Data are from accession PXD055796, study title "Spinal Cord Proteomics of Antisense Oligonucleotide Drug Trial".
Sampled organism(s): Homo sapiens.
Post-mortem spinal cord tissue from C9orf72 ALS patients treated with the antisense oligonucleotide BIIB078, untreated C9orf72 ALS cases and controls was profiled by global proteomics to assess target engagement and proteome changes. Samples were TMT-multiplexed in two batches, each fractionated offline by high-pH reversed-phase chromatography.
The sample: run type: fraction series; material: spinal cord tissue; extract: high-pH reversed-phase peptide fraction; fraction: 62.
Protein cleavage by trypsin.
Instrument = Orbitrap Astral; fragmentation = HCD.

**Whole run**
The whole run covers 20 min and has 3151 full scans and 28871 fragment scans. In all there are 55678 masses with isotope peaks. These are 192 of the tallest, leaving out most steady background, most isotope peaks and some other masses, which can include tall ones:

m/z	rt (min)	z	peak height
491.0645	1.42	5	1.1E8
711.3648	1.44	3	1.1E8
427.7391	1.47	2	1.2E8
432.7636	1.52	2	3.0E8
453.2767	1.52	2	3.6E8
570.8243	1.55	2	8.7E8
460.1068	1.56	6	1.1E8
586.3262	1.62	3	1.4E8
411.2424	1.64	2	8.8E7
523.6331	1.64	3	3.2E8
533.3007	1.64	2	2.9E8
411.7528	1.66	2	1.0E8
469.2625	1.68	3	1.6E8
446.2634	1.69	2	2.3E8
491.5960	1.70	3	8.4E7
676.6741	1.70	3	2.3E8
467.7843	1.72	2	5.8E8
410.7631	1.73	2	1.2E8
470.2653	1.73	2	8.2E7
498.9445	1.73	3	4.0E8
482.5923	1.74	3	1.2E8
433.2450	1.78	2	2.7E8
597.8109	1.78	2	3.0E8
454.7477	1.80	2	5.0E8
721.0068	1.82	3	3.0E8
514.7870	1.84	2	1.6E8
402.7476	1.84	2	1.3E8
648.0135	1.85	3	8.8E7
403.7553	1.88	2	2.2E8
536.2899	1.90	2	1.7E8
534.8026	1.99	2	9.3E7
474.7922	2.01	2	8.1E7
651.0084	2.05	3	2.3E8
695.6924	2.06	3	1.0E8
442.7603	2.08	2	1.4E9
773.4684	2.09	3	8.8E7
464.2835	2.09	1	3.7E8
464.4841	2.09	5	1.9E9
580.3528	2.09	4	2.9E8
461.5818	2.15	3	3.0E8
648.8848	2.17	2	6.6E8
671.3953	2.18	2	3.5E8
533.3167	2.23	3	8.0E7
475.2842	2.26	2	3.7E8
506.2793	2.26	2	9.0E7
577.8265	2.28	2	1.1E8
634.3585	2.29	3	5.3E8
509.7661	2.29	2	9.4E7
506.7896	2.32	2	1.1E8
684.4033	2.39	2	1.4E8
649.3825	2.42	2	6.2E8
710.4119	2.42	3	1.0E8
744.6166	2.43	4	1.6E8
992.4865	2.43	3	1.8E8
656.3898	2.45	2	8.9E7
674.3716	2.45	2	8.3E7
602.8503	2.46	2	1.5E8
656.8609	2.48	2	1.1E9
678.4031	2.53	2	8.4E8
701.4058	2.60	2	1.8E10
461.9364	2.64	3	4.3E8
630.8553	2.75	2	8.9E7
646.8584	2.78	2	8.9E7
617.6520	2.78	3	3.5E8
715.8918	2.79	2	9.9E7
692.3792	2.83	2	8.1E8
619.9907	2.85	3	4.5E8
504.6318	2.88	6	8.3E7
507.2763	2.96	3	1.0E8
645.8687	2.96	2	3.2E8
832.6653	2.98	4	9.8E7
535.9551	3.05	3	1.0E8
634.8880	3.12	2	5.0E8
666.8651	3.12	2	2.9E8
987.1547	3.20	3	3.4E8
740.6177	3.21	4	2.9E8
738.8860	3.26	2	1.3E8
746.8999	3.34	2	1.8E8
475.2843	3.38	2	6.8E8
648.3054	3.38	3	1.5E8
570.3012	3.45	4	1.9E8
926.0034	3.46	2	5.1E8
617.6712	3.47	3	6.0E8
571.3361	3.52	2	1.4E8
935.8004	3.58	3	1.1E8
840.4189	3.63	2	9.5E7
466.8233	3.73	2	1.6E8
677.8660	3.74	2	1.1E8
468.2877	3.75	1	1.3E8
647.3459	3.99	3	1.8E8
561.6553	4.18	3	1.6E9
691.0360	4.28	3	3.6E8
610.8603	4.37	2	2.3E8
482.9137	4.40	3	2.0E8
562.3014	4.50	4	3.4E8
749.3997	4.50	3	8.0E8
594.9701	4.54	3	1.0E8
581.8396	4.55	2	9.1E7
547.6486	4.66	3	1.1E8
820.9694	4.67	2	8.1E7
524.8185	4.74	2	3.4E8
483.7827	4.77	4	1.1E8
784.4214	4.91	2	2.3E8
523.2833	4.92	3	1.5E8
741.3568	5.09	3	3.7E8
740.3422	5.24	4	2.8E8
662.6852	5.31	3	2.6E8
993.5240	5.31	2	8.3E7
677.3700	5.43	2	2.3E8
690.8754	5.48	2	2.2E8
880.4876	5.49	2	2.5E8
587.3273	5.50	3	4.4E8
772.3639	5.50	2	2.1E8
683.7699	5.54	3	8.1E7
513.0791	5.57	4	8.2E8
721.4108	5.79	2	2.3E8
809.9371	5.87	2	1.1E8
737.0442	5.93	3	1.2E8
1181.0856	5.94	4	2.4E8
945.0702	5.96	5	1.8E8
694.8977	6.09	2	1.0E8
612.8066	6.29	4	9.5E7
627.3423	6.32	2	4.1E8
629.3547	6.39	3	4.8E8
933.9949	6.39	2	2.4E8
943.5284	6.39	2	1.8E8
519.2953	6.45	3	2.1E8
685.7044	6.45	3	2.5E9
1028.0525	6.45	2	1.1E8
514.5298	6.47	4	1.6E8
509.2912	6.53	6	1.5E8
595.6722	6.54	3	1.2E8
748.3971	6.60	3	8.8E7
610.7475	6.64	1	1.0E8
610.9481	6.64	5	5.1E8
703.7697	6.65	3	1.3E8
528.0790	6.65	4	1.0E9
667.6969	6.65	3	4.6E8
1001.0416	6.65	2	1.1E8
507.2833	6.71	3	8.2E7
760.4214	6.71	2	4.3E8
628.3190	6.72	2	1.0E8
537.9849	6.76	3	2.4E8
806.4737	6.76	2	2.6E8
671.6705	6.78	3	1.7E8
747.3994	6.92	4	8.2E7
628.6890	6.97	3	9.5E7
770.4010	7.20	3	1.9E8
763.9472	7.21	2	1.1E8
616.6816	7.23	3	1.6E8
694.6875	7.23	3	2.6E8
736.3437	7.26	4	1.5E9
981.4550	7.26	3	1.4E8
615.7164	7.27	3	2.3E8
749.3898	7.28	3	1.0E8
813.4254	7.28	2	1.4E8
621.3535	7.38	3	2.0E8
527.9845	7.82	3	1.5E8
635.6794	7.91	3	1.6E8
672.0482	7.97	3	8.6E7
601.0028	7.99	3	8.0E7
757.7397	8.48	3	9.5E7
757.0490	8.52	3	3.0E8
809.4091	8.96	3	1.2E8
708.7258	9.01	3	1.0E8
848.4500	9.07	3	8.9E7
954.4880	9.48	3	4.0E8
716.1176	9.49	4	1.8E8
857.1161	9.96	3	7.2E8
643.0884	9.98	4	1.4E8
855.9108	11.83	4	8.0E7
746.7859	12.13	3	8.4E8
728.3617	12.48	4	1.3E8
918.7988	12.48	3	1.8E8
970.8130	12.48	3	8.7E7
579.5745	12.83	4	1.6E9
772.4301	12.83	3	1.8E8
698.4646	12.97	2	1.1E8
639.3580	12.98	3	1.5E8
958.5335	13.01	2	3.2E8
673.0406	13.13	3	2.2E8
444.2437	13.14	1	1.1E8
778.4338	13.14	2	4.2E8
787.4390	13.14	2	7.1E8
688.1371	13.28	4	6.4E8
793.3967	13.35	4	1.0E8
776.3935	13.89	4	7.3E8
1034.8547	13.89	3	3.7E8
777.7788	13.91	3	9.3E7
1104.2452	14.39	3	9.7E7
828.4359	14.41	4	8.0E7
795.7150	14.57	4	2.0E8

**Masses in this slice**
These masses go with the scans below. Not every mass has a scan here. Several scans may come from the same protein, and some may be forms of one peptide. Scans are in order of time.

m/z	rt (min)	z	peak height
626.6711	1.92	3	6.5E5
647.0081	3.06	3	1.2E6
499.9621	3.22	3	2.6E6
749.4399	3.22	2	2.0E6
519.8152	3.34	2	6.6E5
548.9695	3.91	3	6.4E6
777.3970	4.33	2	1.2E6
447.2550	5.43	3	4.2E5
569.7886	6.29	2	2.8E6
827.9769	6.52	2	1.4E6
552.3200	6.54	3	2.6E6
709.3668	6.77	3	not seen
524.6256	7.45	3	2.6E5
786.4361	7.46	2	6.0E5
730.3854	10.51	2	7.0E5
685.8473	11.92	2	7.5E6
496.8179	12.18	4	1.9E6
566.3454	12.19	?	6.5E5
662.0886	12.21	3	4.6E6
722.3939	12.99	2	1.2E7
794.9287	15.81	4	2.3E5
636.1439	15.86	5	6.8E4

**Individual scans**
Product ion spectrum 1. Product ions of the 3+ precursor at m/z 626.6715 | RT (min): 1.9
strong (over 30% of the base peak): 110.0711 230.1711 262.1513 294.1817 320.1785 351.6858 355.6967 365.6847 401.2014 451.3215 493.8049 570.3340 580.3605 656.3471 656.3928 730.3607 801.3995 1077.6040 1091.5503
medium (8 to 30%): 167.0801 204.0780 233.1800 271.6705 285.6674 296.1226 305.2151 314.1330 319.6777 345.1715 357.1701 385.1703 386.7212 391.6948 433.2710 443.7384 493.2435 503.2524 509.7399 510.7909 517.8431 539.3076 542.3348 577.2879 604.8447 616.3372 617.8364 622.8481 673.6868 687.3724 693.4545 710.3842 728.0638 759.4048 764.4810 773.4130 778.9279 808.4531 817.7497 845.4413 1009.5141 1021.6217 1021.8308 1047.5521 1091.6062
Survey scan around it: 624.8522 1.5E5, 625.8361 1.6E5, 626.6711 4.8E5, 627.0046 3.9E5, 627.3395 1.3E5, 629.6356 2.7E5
Labelled peaks:
imm H 110.0711
b3(2+) 285.6674
int(PSE-18) 296.1226
intact tag 305.2151
int(PSE) 314.1330
b4(2+) 365.6847
int(APSE) 385.1703
b5(2+) 401.2014
b2 433.2710
y1 451.3215
b7(2+) 493.2435
y7(2+) 539.3076
a3 542.3348
b3 570.3340
y2 580.3605
y3 693.4545
b4 730.3607
y4 764.4810
b5 801.3995
y7 1077.6040
Proposed peptides:
1. (tmtpro)-AGHC(cam)APSEAIEK(tmtpro) (99%)

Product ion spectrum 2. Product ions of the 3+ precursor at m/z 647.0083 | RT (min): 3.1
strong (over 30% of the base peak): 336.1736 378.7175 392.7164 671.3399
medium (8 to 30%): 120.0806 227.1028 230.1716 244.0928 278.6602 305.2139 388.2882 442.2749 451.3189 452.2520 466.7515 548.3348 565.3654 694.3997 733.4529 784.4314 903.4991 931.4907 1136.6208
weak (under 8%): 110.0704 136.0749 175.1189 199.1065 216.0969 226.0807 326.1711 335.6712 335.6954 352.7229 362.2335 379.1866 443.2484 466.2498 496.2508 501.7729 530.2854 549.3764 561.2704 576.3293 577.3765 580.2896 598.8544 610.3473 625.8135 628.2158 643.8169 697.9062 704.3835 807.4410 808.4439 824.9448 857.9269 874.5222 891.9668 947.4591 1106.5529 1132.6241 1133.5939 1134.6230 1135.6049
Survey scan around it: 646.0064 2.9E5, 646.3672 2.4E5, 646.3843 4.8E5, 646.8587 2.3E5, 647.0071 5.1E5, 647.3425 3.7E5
Labelled peaks:
imm H 110.0704
imm F 120.0806
int(EN-28) 216.0969
int(EN-18) 226.0807
int(EN) 244.0928
b3(2+) 278.6602
intact tag 305.2139
b4(2+) 336.1736
b5(2+) 392.7164
b1 442.2749
y1 451.3189
b6(2+) 466.2498
y6-17(2+) 496.2508
b7(2+) 501.7729
y2-17 548.3348
y2 565.3654
b4 671.3399
y3 694.3997
b5 784.4314
y4 808.4439
a6 903.4991
b6 931.4907
Proposed peptides:
1. (tmtpro)-HGGDLFAENENK(tmtpro) (99%)

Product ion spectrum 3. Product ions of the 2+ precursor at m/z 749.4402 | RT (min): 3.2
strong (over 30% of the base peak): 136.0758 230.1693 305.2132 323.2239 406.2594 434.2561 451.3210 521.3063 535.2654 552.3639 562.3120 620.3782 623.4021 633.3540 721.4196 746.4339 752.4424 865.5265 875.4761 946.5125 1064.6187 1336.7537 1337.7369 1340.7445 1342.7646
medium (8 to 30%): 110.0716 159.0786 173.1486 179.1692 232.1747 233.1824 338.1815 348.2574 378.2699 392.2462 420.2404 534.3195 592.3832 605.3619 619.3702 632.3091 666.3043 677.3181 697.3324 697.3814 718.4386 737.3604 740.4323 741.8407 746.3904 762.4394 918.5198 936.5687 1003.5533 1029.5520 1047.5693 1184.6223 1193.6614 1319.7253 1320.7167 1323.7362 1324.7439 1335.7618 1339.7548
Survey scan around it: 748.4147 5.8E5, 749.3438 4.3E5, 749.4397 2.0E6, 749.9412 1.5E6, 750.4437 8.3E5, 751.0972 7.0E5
Labelled peaks:
intact tag 305.2132
a1 406.2594
b1 434.2561
y1 451.3210
a2 534.3195
y2 552.3639
b2 562.3120
a3 605.3619
y3 623.4021
b3 633.3540
a4 718.4386
parent-18(2+) 740.4323
b4 746.4339
y4 752.4424
y5 865.5265
b5 875.4761
a6 918.5198
y6 936.5687
b6 946.5125
b7-18 1029.5520
b7 1047.5693
y7 1064.6187
Proposed peptides:
1. (tmtpro)-EQALEATK(tmtpro) (99%)

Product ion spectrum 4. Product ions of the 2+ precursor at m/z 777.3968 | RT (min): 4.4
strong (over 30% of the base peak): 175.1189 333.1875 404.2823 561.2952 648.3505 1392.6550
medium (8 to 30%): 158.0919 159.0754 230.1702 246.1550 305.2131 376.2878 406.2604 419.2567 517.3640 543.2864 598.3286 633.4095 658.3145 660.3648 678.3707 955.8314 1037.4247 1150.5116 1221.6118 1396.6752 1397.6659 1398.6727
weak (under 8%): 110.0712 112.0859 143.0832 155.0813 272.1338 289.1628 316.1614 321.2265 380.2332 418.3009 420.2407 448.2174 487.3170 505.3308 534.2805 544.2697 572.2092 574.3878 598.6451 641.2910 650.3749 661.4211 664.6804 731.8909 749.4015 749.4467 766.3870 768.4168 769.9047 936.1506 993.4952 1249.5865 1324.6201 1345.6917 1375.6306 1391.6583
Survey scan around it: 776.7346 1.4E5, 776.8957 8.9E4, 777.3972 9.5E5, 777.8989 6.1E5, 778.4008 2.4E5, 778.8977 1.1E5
Labelled peaks:
imm R-17 112.0859
y1-17 158.0919
int(SA) 159.0754
y1 175.1189
y2 246.1550
intact tag 305.2131
y3-17 316.1614
y3 333.1875
a1 376.2878
b1 404.2823
y4 448.2174
b2 517.3640
y5-18 543.2864
y5-17 544.2697
y5 561.2952
b3 574.3878
y6-18 658.3145
b4 661.4211
b7 993.4952
y10 1037.4247
y11 1150.5116
b9 1221.6118
Proposed peptides:
1. (tmtpro)-VIGSGC(cam)N(deam)LDSAR (99%)

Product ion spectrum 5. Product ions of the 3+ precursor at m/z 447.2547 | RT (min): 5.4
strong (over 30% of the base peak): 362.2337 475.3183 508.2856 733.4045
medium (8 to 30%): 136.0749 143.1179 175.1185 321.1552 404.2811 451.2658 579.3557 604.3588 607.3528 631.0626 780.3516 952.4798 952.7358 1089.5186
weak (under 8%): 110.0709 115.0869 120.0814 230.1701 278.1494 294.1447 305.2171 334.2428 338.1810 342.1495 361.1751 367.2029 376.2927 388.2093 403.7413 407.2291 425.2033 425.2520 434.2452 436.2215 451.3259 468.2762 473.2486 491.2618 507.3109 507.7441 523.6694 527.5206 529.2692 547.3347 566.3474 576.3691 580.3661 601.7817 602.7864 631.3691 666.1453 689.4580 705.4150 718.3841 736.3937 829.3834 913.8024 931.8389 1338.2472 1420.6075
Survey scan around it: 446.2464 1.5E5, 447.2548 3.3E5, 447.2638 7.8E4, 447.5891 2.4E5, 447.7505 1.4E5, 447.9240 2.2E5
Labelled peaks:
imm Y 136.0749
y1 175.1185
y2-17 321.1552
a1 334.2428
y2 338.1810
b1 362.2337
y3 451.2658
b2 475.3183
y4-17 491.2618
y4 508.2856
a3 576.3691
b3 604.3588
y5 607.3528
y6-18 718.3841
b4 733.4045
y6 736.3937
Proposed peptides:
1. (tmtpro)-GIEEVGIYR (99%)

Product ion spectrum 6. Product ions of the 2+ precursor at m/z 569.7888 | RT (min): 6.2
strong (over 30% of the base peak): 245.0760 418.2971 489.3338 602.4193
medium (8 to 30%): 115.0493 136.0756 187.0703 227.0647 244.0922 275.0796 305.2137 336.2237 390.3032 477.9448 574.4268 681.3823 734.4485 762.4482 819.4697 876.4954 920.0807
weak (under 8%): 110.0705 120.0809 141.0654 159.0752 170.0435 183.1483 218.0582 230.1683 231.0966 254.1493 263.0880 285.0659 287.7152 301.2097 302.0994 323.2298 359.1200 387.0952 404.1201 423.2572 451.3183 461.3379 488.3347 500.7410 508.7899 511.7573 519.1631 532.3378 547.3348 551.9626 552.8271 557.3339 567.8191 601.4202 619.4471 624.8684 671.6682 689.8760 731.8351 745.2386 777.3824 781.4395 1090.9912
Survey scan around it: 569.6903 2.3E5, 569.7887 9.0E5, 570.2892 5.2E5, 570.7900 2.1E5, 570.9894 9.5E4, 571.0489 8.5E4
Labelled peaks:
int(GG) 115.0493
int(GE-28) 159.0752
int(GE) 187.0703
int(C(cam)G) 218.0582
int(GGE) 244.0922
y2-18 245.0760
y2 263.0880
int(C(cam)GG) 275.0796
y3-18 302.0994
intact tag 305.2137
y4-18 359.1200
a1 390.3032
int(C(cam)GGE) 404.1201
b1 418.2971
a2 461.3379
b2 489.3338
a3 574.4268
b3 602.4193
a4 734.4485
b4 762.4482
b5 819.4697
b6 876.4954
Proposed peptides:
1. (tmtpro)-LALC(cam)GGED (98%)

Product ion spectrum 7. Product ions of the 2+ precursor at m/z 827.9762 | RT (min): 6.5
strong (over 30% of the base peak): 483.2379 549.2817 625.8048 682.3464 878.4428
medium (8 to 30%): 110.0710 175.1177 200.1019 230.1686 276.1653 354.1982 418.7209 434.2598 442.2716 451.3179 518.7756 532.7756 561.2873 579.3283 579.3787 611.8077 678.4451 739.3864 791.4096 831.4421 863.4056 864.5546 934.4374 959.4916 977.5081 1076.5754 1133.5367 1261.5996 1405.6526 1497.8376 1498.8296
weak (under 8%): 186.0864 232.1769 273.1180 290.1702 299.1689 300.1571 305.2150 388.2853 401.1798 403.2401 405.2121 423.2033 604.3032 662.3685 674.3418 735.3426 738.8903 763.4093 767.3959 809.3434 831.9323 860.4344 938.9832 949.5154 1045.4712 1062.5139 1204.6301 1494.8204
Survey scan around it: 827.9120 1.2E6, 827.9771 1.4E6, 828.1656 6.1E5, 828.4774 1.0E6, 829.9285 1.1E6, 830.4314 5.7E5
Labelled peaks:
intact tag 305.2150
b1 434.2598
y1 451.3179
b2 549.2817
y2 579.3787
b3 662.3685
y3 678.4451
a4 763.4093
b4 791.4096
b5-18 860.4344
y5 864.5546
b5 878.4428
a6 949.5154
b6-18 959.4916
b6 977.5081
b7 1076.5754
b8 1204.6301
Proposed peptides:
1. (tmtpro)-EDLESVVQK(tmtpro) (99%)

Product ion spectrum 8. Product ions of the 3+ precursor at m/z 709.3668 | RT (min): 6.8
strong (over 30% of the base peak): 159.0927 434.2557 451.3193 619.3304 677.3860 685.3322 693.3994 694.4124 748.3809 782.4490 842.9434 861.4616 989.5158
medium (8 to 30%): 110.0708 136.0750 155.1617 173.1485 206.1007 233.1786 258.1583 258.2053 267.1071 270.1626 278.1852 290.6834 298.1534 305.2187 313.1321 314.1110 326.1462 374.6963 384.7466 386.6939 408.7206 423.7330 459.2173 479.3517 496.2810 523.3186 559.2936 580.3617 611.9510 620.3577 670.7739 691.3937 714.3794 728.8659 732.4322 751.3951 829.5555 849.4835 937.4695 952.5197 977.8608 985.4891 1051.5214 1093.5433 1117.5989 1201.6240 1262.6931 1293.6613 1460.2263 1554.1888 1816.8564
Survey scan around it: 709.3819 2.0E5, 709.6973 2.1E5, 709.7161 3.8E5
Labelled peaks:
imm H 110.0708
imm W 159.0927
y2(2+) 290.6834
y4(2+) 423.7330
y1 451.3193
y2 580.3617
b3 620.3577
y3-18 691.3937
b4 751.3951
b5 937.4695
b6 1051.5214
Proposed peptides:
1. (tmtpro)-VSEMWNEVHEEK(tmtpro) via the M+1 peak (99%)

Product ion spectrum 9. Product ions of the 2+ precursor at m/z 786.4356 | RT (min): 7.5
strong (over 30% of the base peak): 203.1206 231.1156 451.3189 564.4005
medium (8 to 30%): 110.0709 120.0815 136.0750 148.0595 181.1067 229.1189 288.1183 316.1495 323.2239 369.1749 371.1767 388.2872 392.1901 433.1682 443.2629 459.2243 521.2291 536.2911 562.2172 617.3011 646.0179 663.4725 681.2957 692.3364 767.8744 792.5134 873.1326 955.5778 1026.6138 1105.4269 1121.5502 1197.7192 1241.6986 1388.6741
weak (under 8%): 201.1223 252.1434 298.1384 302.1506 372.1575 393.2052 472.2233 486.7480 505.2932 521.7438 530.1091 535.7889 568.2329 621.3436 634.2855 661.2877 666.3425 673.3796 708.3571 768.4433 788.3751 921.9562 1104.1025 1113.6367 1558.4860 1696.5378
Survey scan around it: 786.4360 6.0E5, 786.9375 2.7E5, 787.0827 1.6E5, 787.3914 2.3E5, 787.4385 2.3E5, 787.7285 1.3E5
Labelled peaks:
imm Y 136.0750
int(VE-28) 201.1223
a2 203.1206
int(VE) 229.1189
b2 231.1156
int(ESA) 288.1183
int(VES-18) 298.1384
int(VES) 316.1495
y1 451.3189
b4 459.2243
y6-17(2+) 505.2932
y2 564.4005
b6 617.3011
y3 663.4725
y4 792.5134
y5 955.5778
y6 1026.6138
y7 1113.6367
b10 1121.5502
Proposed peptides:
1. MVVESAYEVIK(tmtpro) (99%)

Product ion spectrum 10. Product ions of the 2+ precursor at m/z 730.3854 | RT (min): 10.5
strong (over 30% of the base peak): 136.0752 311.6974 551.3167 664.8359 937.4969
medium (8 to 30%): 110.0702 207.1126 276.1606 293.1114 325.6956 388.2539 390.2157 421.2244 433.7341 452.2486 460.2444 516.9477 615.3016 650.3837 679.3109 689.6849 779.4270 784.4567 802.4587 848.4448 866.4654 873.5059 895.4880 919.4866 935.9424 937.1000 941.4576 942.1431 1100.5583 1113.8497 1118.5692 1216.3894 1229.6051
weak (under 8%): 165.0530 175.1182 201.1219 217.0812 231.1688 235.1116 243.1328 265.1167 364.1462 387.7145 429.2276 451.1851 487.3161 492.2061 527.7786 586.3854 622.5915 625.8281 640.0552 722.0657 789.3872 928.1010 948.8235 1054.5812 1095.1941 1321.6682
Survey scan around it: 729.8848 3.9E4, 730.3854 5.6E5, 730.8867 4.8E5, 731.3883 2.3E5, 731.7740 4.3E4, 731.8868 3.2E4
Labelled peaks:
imm Y 136.0752
y2 231.1688
int(AYE) 364.1462
b1 452.2486
b2-64 487.3161
b2 551.3167
b3-64 586.3854
b3 650.3837
b4 779.4270
b5-64 802.4587
b5-18 848.4448
b5 866.4654
b6-18 919.4866
b6 937.4969
b7 1100.5583
b8 1229.6051
Proposed peptides:
1. (tmtpro)-M(ox)VVESAYEVI (99%)

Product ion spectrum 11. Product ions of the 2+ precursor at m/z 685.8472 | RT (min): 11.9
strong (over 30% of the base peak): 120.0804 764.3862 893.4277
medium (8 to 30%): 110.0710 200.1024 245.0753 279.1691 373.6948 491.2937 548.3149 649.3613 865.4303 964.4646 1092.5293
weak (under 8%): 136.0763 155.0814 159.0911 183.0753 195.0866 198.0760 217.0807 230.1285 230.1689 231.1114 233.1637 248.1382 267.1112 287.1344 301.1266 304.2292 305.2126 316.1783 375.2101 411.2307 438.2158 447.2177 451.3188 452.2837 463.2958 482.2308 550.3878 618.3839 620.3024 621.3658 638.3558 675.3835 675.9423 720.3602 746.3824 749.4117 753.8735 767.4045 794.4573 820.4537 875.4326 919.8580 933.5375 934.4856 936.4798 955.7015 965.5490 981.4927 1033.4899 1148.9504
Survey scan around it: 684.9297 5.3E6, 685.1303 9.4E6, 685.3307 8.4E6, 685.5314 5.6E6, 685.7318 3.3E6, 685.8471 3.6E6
Labelled peaks:
imm F 120.0804
imm W 159.0911
int(AQ) 200.1024
int(TD) 217.0807
int(DE) 245.0753
y2 279.1691
intact tag 305.2126
a1 463.2958
b1 491.2937
b2 548.3149
a3 621.3658
b3 649.3613
b4-18 746.3824
b4 764.3862
a5 865.4303
b5 893.4277
b6 964.4646
b7 1092.5293
Proposed peptides:
1. (tmtpro)-WGTDEAQFI (99%)

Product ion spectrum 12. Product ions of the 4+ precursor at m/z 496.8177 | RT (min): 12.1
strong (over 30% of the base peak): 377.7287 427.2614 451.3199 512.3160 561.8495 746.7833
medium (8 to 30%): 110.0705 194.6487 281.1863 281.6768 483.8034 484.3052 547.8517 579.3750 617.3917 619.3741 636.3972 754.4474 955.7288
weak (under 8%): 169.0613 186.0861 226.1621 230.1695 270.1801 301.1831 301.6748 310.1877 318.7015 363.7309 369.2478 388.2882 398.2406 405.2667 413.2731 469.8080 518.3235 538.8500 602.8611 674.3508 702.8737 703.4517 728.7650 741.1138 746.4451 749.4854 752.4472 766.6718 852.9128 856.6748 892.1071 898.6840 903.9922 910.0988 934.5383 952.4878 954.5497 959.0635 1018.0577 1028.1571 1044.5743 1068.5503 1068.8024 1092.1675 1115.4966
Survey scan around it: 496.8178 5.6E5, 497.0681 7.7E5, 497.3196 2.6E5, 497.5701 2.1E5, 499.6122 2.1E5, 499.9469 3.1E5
Labelled peaks:
imm H 110.0705
int(GQ) 186.0861
y1(2+) 226.1621
int(VLG) 270.1801
y2-17(2+) 281.6768
y3-17(2+) 310.1877
y3(2+) 318.7015
int(VLGV) 369.2478
b4(2+) 377.7287
b5(2+) 427.2614
y1 451.3199
b6(2+) 483.8034
b7(2+) 512.3160
b2 518.3235
b8(2+) 561.8495
y2 579.3750
b3 617.3917
y3-17 619.3741
y3 636.3972
b11(2+) 703.4517
y4 749.4854
b4 754.4474
Proposed peptides:
1. (tmtpro)-VNVHVLGVLLGQK(tmtpro) (99%)

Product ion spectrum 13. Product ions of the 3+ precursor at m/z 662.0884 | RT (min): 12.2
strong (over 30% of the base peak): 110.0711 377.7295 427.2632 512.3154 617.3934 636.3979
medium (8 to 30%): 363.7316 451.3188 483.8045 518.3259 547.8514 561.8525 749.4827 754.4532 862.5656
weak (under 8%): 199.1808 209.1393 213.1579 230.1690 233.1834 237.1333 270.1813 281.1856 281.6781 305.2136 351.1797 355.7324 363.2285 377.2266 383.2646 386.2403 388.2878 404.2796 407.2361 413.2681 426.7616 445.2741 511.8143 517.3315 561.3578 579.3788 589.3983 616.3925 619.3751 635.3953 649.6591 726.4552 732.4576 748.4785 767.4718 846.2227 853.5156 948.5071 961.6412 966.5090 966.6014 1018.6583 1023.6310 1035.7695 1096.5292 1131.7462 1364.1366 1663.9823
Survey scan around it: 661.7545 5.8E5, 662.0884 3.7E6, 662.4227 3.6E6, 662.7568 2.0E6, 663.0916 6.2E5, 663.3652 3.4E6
Same neutral mass as scan 12, at another charge and at about the same time. Shared peaks include scan 12's b5(2+), b6(2+), b7(2+), b8(2+), y1, y2, y3 and y4.
Labelled peaks:
imm H 110.0711
int(VH-28) 209.1393
int(VL) 213.1579
int(VH) 237.1333
int(VLG) 270.1813
y2-17(2+) 281.6781
intact tag 305.2136
int(NVH) 351.1797
b4(2+) 377.7295
int(LGVL) 383.2646
b1 404.2796
int(HVLG) 407.2361
b5(2+) 427.2632
y1 451.3188
b6(2+) 483.8045
b7(2+) 512.3154
b2 518.3259
b8(2+) 561.8525
y2 579.3788
a3 589.3983
b3 617.3934
y3-17 619.3751
y3 636.3979
a4 726.4552
y4-17 732.4576
y4 749.4827
b4 754.4532
b12(2+) 767.4718
b5 853.5156
y5 862.5656
y6 961.6412
b6 966.6014
y7 1018.6583
b7 1023.6310
y8 1131.7462
Proposed peptides:
1. (tmtpro)-VNVHVLGVLLGQK(tmtpro) (99%)

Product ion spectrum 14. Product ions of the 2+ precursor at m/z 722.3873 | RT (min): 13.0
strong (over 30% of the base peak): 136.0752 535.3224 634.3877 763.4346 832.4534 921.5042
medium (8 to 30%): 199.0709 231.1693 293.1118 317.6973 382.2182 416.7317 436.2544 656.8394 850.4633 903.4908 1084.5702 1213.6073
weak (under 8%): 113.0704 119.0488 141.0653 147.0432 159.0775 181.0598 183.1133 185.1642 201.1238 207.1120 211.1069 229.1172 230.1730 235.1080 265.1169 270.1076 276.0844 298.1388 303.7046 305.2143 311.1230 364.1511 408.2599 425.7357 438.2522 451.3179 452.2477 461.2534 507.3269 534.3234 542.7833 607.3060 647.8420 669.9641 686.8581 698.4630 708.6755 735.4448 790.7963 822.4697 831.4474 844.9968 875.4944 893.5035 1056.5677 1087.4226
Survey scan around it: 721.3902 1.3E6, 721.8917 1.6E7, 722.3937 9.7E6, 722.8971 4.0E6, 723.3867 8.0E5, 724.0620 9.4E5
Compared with scan 10, this peptide measures about 16.00 Da lighter. Recurring here: scan 10's y2. Moved by the same mass: that scan's b1 to 436.2544, b2 to 535.3224, b3 to 634.3877, b4 to 763.4346, b5 to 850.4633.
Labelled peaks:
imm Y 136.0752
int(SA-18) 141.0653
int(SA) 159.0775
int(VE-28) 201.1238
int(AY-28) 207.1120
int(VE-18) 211.1069
int(VE) 229.1172
y2 231.1693
int(AY) 235.1080
int(YE-28) 265.1169
int(YE) 293.1118
intact tag 305.2143
int(AYE) 364.1511
a1 408.2599
b1 436.2544
a2 507.3269
b2 535.3224
b3 634.3877
b4 763.4346
a5 822.4697
b5-18 832.4534
b5 850.4633
a6 893.5035
b6-18 903.4908
b6 921.5042
a7 1056.5677
b7 1084.5702
b8 1213.6073
Proposed peptides:
1. (tmtpro)-MVVESAYEVI (99%)

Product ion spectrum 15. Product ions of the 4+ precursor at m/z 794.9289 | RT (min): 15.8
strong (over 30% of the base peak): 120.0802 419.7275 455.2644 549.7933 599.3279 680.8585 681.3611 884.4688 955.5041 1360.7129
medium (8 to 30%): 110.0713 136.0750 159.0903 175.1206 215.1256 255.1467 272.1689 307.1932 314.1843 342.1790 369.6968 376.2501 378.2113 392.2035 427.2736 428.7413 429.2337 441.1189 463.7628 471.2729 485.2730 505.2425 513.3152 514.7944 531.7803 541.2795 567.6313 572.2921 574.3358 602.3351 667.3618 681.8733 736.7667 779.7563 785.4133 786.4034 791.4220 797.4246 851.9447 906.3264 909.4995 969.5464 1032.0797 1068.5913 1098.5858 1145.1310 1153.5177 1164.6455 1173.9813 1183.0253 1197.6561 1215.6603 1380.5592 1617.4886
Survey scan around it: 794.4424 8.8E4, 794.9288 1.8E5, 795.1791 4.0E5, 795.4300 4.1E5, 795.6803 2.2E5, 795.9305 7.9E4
Labelled peaks:
imm H 110.0713
imm F 120.0802
imm Y 136.0750
y1 175.1206
y2-17 255.1467
y2 272.1689
int(PPF) 342.1790
b4-17(2+) 369.6968
b1 376.2501
b4(2+) 378.2113
y3-17 392.2035
b5-18(2+) 419.7275
int(PPFL) 455.2644
b6(2+) 485.2730
int(YPPF) 505.2425
b2 513.3152
b7-17(2+) 541.2795
b7(2+) 549.7933
y4 572.2921
b8(2+) 599.3279
int(PPFLF) 602.3351
b9(2+) 680.8585
b9(2+) isotope 681.3611
y12(2+) 681.8733
y7 785.4133
y15-17(2+) 851.9447
y8 884.4688
y9 955.5041
b6 969.5464
y10 1068.5913
b7 1098.5858
b8 1197.6561
y11 1215.6603
b9 1360.7129
Proposed peptides:
1. (tmtpro)-AHQNTLEVYPPFLFFLAVGGVYHPR (99%)

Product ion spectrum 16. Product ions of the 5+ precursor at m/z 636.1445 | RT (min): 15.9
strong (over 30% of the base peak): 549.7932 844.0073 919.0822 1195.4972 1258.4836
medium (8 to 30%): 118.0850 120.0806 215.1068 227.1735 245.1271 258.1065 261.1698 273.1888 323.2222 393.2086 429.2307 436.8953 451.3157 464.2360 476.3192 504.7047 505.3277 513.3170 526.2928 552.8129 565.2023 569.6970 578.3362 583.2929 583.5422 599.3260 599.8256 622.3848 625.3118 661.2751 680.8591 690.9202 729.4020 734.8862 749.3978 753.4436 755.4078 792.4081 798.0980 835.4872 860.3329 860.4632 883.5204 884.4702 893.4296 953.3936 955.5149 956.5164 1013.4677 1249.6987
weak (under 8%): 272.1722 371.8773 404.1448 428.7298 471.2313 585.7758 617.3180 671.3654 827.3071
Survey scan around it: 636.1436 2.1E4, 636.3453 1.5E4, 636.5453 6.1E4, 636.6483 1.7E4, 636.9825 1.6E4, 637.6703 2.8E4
The same neutral mass as scan 15, at another charge and at about the same time. The peaks in common include scan 15's b2, b7(2+), b8(2+), b9(2+), y2, y8 and y9.
Labelled peaks:
imm F 120.0806
y2 272.1722
y7(2+) 393.2086
b5(2+) 428.7298
b2 513.3170
y10-17(2+) 526.2928
b7(2+) 549.7932
b8(2+) 599.3260
y11-17(2+) 599.8256
y5 671.3654
b9(2+) 680.8591
b10(2+) 729.4020
int(PPFLFF) 749.3978
b4 755.4078
y15(2+) 860.4632
y8 884.4702
y9 955.5149
y9 isotope 956.5164
Proposed peptides:
1. (tmtpro)-AHQNTLEVYPPFLFFLAVGGVYHPR (99%)

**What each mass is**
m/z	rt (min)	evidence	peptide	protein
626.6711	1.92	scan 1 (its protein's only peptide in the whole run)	(tmtpro)-AGHC(cam)APSEAIEK(tmtpro)	PTPA (rests on one peptide)
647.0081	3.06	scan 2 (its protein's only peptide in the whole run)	(tmtpro)-HGGDLFAENENK(tmtpro)	ANKIB1 (rests on one peptide)
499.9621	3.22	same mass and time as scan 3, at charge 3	(tmtpro)-EQALEATK(tmtpro)	RTKN (or a close relative)
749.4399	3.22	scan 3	(tmtpro)-EQALEATK(tmtpro)	RTKN (or a close relative)
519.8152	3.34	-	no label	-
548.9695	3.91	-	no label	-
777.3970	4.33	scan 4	(tmtpro)-VIGSGC(cam)N(deam)LDSAR	LDHB (or a close relative)
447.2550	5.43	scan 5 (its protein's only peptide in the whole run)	(tmtpro)-GIEEVGIYR	ABR (rests on one peptide)
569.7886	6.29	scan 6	(tmtpro)-LALC(cam)GGED	ANXA6
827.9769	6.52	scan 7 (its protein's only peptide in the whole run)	(tmtpro)-EDLESVVQK(tmtpro)	CHM (rests on one peptide)
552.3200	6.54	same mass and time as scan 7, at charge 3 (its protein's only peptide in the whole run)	(tmtpro)-EDLESVVQK(tmtpro)	CHM (rests on one peptide)
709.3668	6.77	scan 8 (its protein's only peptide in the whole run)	(tmtpro)-VSEMWNEVHEEK(tmtpro) via the M+1 peak	PTPA (rests on one peptide)
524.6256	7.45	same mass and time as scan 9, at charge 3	MVVESAYEVIK(tmtpro)	LDHB
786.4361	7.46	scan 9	MVVESAYEVIK(tmtpro)	LDHB
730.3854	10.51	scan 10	(tmtpro)-M(ox)VVESAYEVI	LDHB
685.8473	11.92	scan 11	(tmtpro)-WGTDEAQFI	ANXA6
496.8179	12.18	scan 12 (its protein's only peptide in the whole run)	(tmtpro)-VNVHVLGVLLGQK(tmtpro)	SKIC3 (rests on one peptide)
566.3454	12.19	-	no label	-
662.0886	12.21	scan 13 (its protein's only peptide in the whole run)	(tmtpro)-VNVHVLGVLLGQK(tmtpro)	SKIC3 (rests on one peptide)
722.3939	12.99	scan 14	(tmtpro)-MVVESAYEVI	LDHB
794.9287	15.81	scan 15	(tmtpro)-AHQNTLEVYPPFLFFLAVGGVYHPR	MGST3
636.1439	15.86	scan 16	(tmtpro)-AHQNTLEVYPPFLFFLAVGGVYHPR	MGST3

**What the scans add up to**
- Scans 1 and 8: 2 peptides of Serine/threonine-protein phosphatase 2A activator (PTPA, Q15257). These scans cover residues 70-81 and 100-111 of its 358 residues.
- Scans 4, 9, 10 and 14: 3 peptides of L-lactate dehydrogenase B chain (LDHB, P07195). These scans cover residues 159-170 and 234-244 of its 334 residues. 1 of the peptides could also come from a close relative.
- Scans 6 and 11: 2 peptides of Annexin A6 (ANXA6, P08133). These scans cover residues 192-200 and 666-673 of its 673 residues.